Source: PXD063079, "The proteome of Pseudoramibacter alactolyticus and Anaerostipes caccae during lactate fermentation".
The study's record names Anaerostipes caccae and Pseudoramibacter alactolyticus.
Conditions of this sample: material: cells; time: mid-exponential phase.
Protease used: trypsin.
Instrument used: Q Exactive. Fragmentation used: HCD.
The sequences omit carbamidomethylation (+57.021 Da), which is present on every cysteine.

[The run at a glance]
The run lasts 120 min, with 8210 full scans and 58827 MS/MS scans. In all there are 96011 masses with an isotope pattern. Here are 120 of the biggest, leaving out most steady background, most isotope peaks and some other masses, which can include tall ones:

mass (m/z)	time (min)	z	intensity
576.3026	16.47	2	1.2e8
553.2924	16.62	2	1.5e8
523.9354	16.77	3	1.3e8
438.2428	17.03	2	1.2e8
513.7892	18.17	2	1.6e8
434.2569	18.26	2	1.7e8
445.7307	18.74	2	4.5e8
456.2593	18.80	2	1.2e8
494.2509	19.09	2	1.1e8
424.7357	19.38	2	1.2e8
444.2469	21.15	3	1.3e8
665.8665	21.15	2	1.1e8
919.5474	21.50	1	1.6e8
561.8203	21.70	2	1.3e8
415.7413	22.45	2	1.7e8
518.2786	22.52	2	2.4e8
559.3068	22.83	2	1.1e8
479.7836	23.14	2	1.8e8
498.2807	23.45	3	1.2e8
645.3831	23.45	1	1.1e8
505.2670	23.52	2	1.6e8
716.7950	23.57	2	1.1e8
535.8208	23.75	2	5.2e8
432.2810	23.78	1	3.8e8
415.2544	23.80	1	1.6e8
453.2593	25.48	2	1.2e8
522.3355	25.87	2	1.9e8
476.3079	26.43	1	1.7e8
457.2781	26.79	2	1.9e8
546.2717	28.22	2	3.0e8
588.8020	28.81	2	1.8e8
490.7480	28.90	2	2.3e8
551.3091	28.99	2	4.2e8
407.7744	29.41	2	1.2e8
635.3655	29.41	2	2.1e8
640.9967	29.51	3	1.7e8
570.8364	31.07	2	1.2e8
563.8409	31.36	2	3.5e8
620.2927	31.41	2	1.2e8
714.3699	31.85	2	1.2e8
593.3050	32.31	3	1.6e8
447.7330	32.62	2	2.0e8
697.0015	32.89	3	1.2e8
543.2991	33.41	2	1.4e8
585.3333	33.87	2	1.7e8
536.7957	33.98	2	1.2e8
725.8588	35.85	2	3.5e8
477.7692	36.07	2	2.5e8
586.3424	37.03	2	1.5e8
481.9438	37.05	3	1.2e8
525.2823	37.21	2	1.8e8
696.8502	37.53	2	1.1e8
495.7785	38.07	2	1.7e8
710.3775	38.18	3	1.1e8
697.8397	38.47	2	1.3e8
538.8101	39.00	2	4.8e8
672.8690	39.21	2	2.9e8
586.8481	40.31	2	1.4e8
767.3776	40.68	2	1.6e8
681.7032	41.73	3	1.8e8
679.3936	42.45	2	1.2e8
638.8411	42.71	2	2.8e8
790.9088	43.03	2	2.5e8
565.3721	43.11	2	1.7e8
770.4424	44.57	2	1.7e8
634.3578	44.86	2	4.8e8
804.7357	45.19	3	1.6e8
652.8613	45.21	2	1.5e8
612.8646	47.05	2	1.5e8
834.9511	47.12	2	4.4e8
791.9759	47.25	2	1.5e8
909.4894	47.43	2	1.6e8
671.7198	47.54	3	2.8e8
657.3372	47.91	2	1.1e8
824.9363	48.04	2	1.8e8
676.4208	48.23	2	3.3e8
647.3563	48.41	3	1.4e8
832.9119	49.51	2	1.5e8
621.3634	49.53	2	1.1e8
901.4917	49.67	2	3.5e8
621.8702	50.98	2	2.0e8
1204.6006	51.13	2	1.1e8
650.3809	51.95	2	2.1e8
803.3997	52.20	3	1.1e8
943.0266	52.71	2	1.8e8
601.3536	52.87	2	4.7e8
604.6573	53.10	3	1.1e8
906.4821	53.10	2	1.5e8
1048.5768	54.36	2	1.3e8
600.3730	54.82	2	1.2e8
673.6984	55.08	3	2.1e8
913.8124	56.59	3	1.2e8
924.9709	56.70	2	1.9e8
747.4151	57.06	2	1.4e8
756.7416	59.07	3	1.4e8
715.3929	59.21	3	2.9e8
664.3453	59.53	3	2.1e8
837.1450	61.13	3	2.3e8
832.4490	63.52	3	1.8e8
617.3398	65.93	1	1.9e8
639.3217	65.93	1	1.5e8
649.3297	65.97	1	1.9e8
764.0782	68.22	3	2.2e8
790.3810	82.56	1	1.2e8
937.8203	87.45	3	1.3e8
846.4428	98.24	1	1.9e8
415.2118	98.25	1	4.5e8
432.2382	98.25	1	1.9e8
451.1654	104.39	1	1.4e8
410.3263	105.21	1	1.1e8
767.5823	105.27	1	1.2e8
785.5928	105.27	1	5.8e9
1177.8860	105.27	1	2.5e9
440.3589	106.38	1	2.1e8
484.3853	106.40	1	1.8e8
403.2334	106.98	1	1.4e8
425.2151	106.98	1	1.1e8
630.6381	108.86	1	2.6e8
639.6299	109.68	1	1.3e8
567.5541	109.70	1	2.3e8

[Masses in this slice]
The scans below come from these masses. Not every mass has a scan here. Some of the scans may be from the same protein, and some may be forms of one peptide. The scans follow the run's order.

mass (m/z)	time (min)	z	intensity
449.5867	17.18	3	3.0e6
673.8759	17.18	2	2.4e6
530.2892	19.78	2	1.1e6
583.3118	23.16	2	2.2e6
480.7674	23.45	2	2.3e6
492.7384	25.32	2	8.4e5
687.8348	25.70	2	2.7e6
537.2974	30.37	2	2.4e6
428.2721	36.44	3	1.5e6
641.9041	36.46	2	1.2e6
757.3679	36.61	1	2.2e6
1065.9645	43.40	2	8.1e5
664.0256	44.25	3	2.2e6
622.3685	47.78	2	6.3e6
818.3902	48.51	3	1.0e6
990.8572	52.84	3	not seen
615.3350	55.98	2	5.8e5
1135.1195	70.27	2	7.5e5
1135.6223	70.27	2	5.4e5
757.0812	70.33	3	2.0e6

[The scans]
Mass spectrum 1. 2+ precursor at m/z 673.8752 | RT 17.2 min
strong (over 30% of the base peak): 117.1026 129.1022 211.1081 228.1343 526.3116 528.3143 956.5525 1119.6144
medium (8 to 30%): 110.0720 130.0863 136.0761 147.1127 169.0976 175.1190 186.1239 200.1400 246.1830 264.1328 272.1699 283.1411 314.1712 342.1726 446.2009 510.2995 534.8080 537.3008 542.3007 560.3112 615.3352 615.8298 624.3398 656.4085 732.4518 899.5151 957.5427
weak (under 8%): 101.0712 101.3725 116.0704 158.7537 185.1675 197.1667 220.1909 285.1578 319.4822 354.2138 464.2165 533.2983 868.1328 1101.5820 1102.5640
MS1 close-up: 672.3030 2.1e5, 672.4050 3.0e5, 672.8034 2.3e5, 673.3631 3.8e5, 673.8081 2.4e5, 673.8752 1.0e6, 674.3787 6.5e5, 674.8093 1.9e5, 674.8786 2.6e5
Fragment annotation:
mz,ion
101.0712,imm(Q)
129.1022,y1-18
130.0863,y1-17
136.0761,imm(Y)
147.1127,y1
169.0976,int(PA)
200.1400,a2
211.1081,b2-17
228.1343,b2
246.1830,y2
283.1411,int(PAN)
285.1578,int(ANV)
528.3143,y5
560.3112,y11^2
615.3352,y12-18^2
615.8298,y12-17^2
624.3398,y12^2
656.4085,y6
956.5525,y10
1119.6144,y11
Best match: VQYGGSVKPANVK
Probability: 0.99

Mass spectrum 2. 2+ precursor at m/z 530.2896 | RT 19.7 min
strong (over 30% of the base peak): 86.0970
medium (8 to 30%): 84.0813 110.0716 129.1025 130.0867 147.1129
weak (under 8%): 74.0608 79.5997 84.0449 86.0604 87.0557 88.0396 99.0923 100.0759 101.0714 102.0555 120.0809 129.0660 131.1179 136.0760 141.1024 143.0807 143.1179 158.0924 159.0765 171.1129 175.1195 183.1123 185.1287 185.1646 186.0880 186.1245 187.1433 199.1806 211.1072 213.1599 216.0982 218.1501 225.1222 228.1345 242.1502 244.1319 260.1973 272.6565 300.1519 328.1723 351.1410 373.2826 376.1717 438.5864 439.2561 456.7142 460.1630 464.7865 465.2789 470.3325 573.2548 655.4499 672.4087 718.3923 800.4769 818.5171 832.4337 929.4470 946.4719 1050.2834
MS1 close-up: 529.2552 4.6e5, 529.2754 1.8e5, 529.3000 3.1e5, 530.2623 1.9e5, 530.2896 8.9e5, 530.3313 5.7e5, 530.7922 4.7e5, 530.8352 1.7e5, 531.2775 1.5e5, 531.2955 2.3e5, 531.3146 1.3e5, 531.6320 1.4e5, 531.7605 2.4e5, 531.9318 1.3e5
Fragment annotation:
mz,ion
74.0608,imm(T)
84.0449,imm(E-18)
84.0813,imm(K-17)
86.0970,imm(L/I)
87.0557,imm(N)
88.0396,imm(D)
102.0555,imm(E)
129.1025,y1-18
130.0867,y1-17
147.1129,y1
211.1072,b2-17
216.0982,int(NT)
228.1345,b2
260.1973,y2
373.2826,y3
718.3923,y6
832.4337,y7
929.4470,y8-17
946.4719,y8
Best match: INNTDEIIK
Probability: 0.99

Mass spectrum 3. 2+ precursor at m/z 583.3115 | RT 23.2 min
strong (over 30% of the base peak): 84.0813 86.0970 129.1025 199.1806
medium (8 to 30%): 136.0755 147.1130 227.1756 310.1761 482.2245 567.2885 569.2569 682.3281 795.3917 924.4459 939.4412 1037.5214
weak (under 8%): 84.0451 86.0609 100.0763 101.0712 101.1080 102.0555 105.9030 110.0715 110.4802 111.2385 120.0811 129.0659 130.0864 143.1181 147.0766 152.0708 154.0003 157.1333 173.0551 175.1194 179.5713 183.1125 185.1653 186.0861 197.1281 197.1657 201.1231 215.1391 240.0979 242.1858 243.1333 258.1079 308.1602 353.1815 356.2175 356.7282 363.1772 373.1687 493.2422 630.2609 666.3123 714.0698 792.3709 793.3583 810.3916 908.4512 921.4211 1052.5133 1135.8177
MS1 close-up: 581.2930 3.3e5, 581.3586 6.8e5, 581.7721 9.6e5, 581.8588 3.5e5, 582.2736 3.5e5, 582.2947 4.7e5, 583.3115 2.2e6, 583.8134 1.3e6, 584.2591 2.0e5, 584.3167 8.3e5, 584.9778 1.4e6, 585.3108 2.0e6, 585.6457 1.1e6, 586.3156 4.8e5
Fragment annotation:
mz,ion
84.0451,imm(E-18)
84.0813,imm(K-17)
86.0970,imm(L/I)
101.0712,imm(Q)
101.1080,imm(K)
102.0555,imm(E)
129.1025,y1-18
130.0864,y1-17
136.0755,imm(Y)
147.1130,y1
173.0551,int(GD)
183.1125,int(IS-18)
199.1806,a2
201.1231,int(IS)
215.1391,int(IE-28)
227.1756,b2
240.0979,int(EQ-18)
243.1333,int(IE)
258.1079,int(EQ)
310.1761,y2
356.2175,b3
373.1687,int(ISGD)
482.2245,y4
569.2569,y5
810.3916,y7
939.4412,y8
Best match: IIEQISGDYK
Probability: 0.99

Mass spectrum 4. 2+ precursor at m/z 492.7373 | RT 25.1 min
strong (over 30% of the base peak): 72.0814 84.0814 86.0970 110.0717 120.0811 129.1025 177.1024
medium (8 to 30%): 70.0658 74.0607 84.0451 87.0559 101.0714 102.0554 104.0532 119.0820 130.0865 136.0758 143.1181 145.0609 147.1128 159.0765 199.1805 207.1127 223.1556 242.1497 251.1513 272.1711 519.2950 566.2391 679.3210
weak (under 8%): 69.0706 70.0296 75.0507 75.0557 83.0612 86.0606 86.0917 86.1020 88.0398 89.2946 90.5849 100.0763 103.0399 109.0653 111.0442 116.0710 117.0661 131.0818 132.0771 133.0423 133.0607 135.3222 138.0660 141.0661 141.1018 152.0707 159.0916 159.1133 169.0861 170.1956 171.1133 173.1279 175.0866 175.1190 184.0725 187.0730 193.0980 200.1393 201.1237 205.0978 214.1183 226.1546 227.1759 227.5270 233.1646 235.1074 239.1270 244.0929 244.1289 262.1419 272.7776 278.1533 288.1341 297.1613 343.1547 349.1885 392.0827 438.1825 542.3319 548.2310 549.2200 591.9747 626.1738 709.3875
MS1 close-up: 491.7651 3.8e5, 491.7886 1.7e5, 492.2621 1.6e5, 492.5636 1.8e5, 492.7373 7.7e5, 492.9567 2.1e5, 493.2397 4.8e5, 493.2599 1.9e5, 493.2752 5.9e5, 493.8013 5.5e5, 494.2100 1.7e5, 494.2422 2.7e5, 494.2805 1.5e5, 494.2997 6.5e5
Fragment annotation:
mz,ion
84.0451,imm(Q-17)
84.0814,imm(K-17)
86.0970,imm(L/I)
101.0714,imm(Q)
104.0532,imm(M)
120.0811,imm(F)
129.1025,y1-18
130.0865,y1-17
131.0818,a2
133.0423,imm(C(cam))
141.0661,b2-18
147.1128,y1
159.0765,b2
278.1533,y2
288.1341,b3-18
438.1825,y3
548.2310,y4-18
549.2200,y4-17
566.2391,y4
679.3210,y5
Best match: ASFIQCMK
Probability: 0.99

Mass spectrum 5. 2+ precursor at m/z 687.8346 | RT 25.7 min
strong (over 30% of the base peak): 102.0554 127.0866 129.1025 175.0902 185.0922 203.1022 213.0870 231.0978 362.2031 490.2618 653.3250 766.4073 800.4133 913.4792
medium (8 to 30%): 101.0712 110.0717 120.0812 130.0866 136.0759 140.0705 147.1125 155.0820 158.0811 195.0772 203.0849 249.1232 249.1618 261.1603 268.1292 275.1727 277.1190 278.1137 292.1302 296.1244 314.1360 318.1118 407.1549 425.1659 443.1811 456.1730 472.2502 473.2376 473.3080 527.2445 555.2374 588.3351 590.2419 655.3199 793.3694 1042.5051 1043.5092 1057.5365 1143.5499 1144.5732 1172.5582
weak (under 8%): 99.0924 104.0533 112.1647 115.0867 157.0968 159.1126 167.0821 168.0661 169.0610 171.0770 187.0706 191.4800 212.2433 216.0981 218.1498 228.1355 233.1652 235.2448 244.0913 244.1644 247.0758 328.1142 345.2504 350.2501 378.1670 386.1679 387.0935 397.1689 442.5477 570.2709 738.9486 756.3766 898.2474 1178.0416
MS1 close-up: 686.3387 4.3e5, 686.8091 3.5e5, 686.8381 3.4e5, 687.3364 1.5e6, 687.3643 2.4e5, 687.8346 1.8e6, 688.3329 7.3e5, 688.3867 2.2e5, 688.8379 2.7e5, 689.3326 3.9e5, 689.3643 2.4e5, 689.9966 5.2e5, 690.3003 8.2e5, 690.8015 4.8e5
Fragment annotation:
mz,ion
101.0712,imm(Q)
102.0554,a1
120.0812,imm(F)
129.1025,y1-18
130.0866,y1-17
136.0759,imm(Y)
147.1125,y1
203.1022,a2
213.0870,b2-18
216.0981,int(QS)
218.1498,y2
231.0978,b2
233.1652,int(FL-28)
249.1232,int(EF-28)
261.1603,int(FL)
275.1727,y3
277.1190,int(EF)
292.1302,int(YQ)
314.1360,b3-18
362.2031,y4
378.1670,int(TEF)
443.1811,b4-18
472.2502,y5-18
473.2376,y5-17
490.2618,y5
590.2419,b5-18
653.3250,y6
766.4073,y7
913.4792,y8
Best match: ETTEFLYQSGAK isolated at M+1
Probability: 0.99

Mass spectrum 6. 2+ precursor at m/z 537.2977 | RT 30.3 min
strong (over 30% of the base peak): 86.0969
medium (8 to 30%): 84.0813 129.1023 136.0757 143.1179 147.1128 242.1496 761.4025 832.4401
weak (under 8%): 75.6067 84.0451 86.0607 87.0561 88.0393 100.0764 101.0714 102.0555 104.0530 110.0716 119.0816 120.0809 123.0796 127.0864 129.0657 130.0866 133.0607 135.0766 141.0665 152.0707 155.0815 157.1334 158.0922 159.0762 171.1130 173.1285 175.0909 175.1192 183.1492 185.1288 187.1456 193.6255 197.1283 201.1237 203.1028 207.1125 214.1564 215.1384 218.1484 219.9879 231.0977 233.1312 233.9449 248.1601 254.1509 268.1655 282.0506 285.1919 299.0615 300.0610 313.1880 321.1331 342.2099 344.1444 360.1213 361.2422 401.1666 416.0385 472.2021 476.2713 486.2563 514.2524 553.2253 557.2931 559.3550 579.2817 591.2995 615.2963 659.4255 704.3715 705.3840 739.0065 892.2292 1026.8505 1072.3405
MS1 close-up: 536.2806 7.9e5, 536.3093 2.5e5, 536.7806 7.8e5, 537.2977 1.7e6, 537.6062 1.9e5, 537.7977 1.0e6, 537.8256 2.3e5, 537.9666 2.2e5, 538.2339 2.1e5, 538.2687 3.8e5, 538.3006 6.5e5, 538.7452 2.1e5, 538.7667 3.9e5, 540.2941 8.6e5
Fragment annotation:
mz,ion
84.0813,imm(K-17)
86.0969,imm(L/I)
88.0393,imm(D)
101.0714,a2
129.0657,b2
129.1023,y1-18
130.0866,y1-17
143.1179,int(GL-28)
147.1128,y1
157.1334,int(LA-28)
171.1130,int(GL)
185.1288,int(LA)
187.1456,int(IT-28)
197.1283,int(IT-18)
214.1564,a3
215.1384,int(IT)
242.1496,b3
248.1601,y2
285.1919,a4
313.1880,b4
344.1444,int(IDD)
361.2422,y3
401.1666,int(GIDD)
476.2713,y4
591.2995,y5
761.4025,y7
832.4401,y8
Best match: AGLAGIDDITK
Probability: 0.99

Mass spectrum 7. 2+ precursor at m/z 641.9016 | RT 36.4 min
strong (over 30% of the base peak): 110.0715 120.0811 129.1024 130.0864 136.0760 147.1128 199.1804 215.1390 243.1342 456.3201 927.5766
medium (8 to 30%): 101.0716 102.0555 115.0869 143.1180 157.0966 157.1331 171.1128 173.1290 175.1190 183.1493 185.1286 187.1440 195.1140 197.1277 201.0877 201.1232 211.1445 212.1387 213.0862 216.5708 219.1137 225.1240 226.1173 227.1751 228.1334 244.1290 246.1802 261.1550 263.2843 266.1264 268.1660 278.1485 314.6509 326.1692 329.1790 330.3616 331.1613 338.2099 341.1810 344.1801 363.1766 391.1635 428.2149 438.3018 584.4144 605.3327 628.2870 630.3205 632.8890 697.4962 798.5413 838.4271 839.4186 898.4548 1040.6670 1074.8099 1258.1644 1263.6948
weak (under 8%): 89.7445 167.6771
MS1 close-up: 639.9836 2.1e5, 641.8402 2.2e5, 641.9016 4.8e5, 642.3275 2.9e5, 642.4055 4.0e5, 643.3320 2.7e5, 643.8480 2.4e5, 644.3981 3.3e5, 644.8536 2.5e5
Fragment annotation:
mz,ion
102.0555,a1
129.1024,y1-18
130.0864,y1-17
147.1128,y1
215.1390,a2
225.1240,b2-18
243.1342,b2
246.1802,y2
326.1692,int(IET-18)
338.2099,b3-18
344.1801,int(IET)
456.3201,y4
584.4144,y5
632.8890,p-18^2
697.4962,y6
798.5413,y7
927.5766,y8
1040.6670,y9
Best match: ELIETLKPLVK
Probability: 0.99

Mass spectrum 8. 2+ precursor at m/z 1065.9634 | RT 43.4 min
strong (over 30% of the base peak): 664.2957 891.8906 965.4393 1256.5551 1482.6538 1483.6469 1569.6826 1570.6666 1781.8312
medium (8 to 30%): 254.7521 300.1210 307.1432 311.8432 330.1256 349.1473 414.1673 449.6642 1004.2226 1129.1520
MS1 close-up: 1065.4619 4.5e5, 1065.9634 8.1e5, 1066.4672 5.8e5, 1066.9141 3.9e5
Fragment annotation:
mz,ion
307.1432,y2
349.1473,b3
664.2957,y5
965.4393,y8
1256.5551,y10
1482.6538,y12
1483.6469,y12 M+1
1569.6826,y13
Best match: FSNPDSPEYQGMIDEICK isolated at M+1
Probability: 0.90

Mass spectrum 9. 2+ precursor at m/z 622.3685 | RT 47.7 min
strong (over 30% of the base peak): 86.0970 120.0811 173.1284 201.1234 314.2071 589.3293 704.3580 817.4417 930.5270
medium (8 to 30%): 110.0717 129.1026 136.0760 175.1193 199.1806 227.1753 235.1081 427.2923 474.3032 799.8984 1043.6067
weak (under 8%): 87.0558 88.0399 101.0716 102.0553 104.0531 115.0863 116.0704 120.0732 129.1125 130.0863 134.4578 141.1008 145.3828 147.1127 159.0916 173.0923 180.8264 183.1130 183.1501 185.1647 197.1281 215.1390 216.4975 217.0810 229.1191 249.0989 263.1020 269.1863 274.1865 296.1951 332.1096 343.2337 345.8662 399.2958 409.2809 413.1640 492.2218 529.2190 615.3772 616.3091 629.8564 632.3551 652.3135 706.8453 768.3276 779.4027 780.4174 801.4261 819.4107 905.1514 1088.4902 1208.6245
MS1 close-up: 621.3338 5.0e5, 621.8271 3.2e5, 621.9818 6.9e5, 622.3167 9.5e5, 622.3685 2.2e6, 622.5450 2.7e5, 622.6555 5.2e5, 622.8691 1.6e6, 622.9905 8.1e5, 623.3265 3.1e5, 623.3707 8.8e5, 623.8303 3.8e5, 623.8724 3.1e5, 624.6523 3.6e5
Fragment annotation:
mz,ion
86.0970,imm(L/I)
88.0399,imm(D)
129.1125,imm(R)
173.1284,a2
175.1193,y1
183.1130,b2-18
199.1806,int(LL-28)
201.1234,b2
227.1753,int(LL)
229.1191,int(ID)
274.1865,y2
296.1951,b3-18
314.2071,b3
399.2958,a4
409.2809,b4-18
427.2923,b4
474.3032,y4
589.3293,y5
704.3580,y6
817.4417,y7
930.5270,y8
1043.6067,y9
Best match: SLLLIDDSIVR
Probability: 0.99

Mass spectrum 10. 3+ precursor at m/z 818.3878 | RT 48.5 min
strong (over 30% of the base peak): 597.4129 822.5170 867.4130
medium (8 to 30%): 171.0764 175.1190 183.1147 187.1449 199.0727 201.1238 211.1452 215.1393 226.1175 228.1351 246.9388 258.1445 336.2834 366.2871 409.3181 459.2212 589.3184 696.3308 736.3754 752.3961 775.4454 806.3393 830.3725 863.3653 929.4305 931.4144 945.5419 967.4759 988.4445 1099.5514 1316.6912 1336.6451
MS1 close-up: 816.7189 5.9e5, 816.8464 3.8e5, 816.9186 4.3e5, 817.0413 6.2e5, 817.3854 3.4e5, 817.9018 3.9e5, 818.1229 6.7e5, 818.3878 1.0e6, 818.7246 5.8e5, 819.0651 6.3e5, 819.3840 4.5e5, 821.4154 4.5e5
Fragment annotation:
mz,ion
175.1190,y1
228.1351,int(GIG)
597.4129,y5
806.3393,b7
822.5170,y7
863.3653,b8
1316.6912,y11
Best match: M(ox)HGYMGIGCISDYEPQPLIVR isolated at M+1
Probability: 0.50
Not ruled out: MHGYM(ox)GIGCISDYEPQPLIVR isolated at M+1 (confidence 0.35); MH(ox)GYMGIGCISDYEPQPLIVR isolated at M+1 (confidence 0.05)

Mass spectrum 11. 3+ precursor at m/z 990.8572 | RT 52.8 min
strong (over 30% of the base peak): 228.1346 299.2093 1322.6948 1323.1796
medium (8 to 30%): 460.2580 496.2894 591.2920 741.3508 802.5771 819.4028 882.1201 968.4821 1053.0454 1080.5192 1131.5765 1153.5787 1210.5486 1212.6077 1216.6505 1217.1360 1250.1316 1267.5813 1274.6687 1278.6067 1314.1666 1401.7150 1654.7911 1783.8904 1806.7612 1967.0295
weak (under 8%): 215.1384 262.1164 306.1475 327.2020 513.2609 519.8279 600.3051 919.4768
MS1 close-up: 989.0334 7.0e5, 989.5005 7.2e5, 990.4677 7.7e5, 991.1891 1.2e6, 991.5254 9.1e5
Fragment annotation:
mz,ion
228.1346,b3
299.2093,a4
327.2020,b4
496.2894,y8^2
1216.6505,y23^2
1314.1666,y25-17^2
1322.6948,y25^2
1967.0295,y18
Best match: VAGVPDSGIAHAIGYANESGIPFSRPFIK
Probability: 0.60

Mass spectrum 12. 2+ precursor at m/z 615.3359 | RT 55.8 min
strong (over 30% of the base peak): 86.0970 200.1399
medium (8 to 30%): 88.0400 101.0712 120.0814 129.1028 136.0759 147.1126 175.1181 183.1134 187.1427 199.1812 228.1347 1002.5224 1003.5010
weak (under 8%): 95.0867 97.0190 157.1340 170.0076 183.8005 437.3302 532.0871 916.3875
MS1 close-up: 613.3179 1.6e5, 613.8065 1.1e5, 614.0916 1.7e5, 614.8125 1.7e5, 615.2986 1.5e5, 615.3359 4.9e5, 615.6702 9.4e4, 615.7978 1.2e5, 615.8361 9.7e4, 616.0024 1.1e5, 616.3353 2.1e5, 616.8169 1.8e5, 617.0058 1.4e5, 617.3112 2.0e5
Fragment annotation: none made
Best match: unknown

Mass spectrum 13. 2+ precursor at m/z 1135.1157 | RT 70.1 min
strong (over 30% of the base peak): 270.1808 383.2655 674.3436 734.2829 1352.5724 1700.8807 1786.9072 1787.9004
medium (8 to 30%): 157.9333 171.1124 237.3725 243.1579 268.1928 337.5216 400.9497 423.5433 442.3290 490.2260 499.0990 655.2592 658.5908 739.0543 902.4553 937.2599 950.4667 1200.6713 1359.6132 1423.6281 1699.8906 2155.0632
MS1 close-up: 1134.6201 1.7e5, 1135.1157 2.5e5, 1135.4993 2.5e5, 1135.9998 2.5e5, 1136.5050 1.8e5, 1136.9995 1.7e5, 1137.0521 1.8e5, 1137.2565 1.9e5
Fragment annotation:
mz,ion
171.1124,b2
270.1808,b3
383.2655,b4
490.2260,y4
674.3436,y6
902.4553,y8
1786.9072,y18
1787.9004,y18 M+1
Best match: VAVLVSGGGTNLQAVIDAIEEGR isolated at M+1
Probability: 0.90

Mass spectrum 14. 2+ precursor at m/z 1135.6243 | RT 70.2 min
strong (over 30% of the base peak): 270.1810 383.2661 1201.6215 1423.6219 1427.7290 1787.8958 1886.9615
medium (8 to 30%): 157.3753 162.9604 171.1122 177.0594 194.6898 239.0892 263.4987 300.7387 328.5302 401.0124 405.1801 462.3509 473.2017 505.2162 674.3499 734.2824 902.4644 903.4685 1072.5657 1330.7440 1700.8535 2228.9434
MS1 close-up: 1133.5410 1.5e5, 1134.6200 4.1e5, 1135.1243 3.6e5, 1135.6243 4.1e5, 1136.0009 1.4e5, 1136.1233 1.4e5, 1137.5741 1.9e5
Fragment annotation:
mz,ion
171.1122,b2
270.1810,b3
383.2661,b4
473.2017,y4-17
674.3499,y6
902.4644,y8
903.4685,y8 M+1
1072.5657,y10
1201.6215,y11
1700.8535,y17
1787.8958,y18
1886.9615,y19
Best match: VAVLVSGGGTNLQ(deam)AVIDAIEEGR isolated at M+1
Probability: 0.80
Not ruled out: VAVLVSGGGTN(deam)LQAVIDAIEEGR isolated at M+1 (confidence 0.10)

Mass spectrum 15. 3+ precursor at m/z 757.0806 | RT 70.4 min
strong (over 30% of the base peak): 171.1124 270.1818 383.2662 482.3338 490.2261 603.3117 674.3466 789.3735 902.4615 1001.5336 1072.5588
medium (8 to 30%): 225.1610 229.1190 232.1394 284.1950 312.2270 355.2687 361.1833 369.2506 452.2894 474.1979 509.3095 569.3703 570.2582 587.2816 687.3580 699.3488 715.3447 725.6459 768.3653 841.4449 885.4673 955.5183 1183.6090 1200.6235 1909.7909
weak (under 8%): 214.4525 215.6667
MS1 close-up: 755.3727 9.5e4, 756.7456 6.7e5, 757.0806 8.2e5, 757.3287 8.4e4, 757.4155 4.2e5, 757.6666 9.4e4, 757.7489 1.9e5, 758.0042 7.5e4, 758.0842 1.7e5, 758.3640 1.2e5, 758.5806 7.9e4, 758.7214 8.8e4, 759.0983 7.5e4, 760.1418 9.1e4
Fragment annotation:
mz,ion
171.1124,b2
229.1190,int(ID)
232.1394,y2
270.1818,b3
284.1950,int(AVL)
312.2270,int(VLV)
355.2687,a4
361.1833,y3
383.2662,b4
482.3338,b5
490.2261,y4
569.3703,b6
603.3117,y5
674.3466,y6
789.3735,y7
902.4615,y8
955.5183,b11
1001.5336,y9
1072.5588,y10
1183.6090,y11-17
1200.6235,y11
Best match: VAVLVSGGGTNLQAVIDAIEEGR isolated at M+1
Probability: 0.99

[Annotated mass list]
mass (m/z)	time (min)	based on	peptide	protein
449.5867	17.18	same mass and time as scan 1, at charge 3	VQYGGSVKPANVK	tpiA
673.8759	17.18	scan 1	VQYGGSVKPANVK	tpiA
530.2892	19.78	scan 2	INNTDEIIK	Amidophosphoribosyltransferase (B0MFY7)
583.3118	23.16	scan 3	IIEQISGDYK	Amidophosphoribosyltransferase (B0MFY7)
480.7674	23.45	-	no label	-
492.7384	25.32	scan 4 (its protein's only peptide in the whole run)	ASFIQCMK	Glycerol dehydrogenase (B0MFV3) (rests on one peptide)
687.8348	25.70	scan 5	ETTEFLYQSGAK isolated at M+1	Amidophosphoribosyltransferase (B0MFY7)
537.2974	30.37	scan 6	AGLAGIDDITK	tpiA
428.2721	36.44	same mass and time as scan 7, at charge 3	ELIETLKPLVK	tpiA
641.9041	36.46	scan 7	ELIETLKPLVK	tpiA
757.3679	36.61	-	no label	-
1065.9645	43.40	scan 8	FSNPDSPEYQGMIDEICK isolated at M+1	Amidophosphoribosyltransferase (B0MFY7)
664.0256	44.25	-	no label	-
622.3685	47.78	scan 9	SLLLIDDSIVR	Amidophosphoribosyltransferase (B0MFY7)
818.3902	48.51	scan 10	M(ox)HGYMGIGCISDYEPQPLIVR isolated at M+1 (site uncertain)	Amidophosphoribosyltransferase (B0MFY7)
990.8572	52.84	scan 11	VAGVPDSGIAHAIGYANESGIPFSRPFIK (uncertain)	Amidophosphoribosyltransferase (B0MFY7), if the peptide is right
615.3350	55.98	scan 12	no label	-
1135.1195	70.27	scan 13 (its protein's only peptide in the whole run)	VAVLVSGGGTNLQAVIDAIEEGR isolated at M+1	purN (rests on one peptide)
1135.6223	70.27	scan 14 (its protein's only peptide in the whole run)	VAVLVSGGGTNLQ(deam)AVIDAIEEGR isolated at M+1 (uncertain)	purN (rests on one peptide)
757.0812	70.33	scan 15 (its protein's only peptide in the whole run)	VAVLVSGGGTNLQAVIDAIEEGR isolated at M+1	purN (rests on one peptide)

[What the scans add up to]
- Scans 1, 6 and 7: 3 peptides of Triosephosphate isomerase (tpiA, E6MEK9, Pseudoramibacter alactolyticus). These scans cover residues 22-32, 149-159 and 206-218 of its 248 residues.
- Scans 2, 3, 5, 8, 9 and 10: 6 peptides of Amidophosphoribosyltransferase (ANACAC_02237, B0MFY7, Anaerostipes caccae). These scans cover residues 66-86, 100-108, 339-349, 355-366, 400-409 and 416-433 of its 468 residues. Scan 11 may belong here too.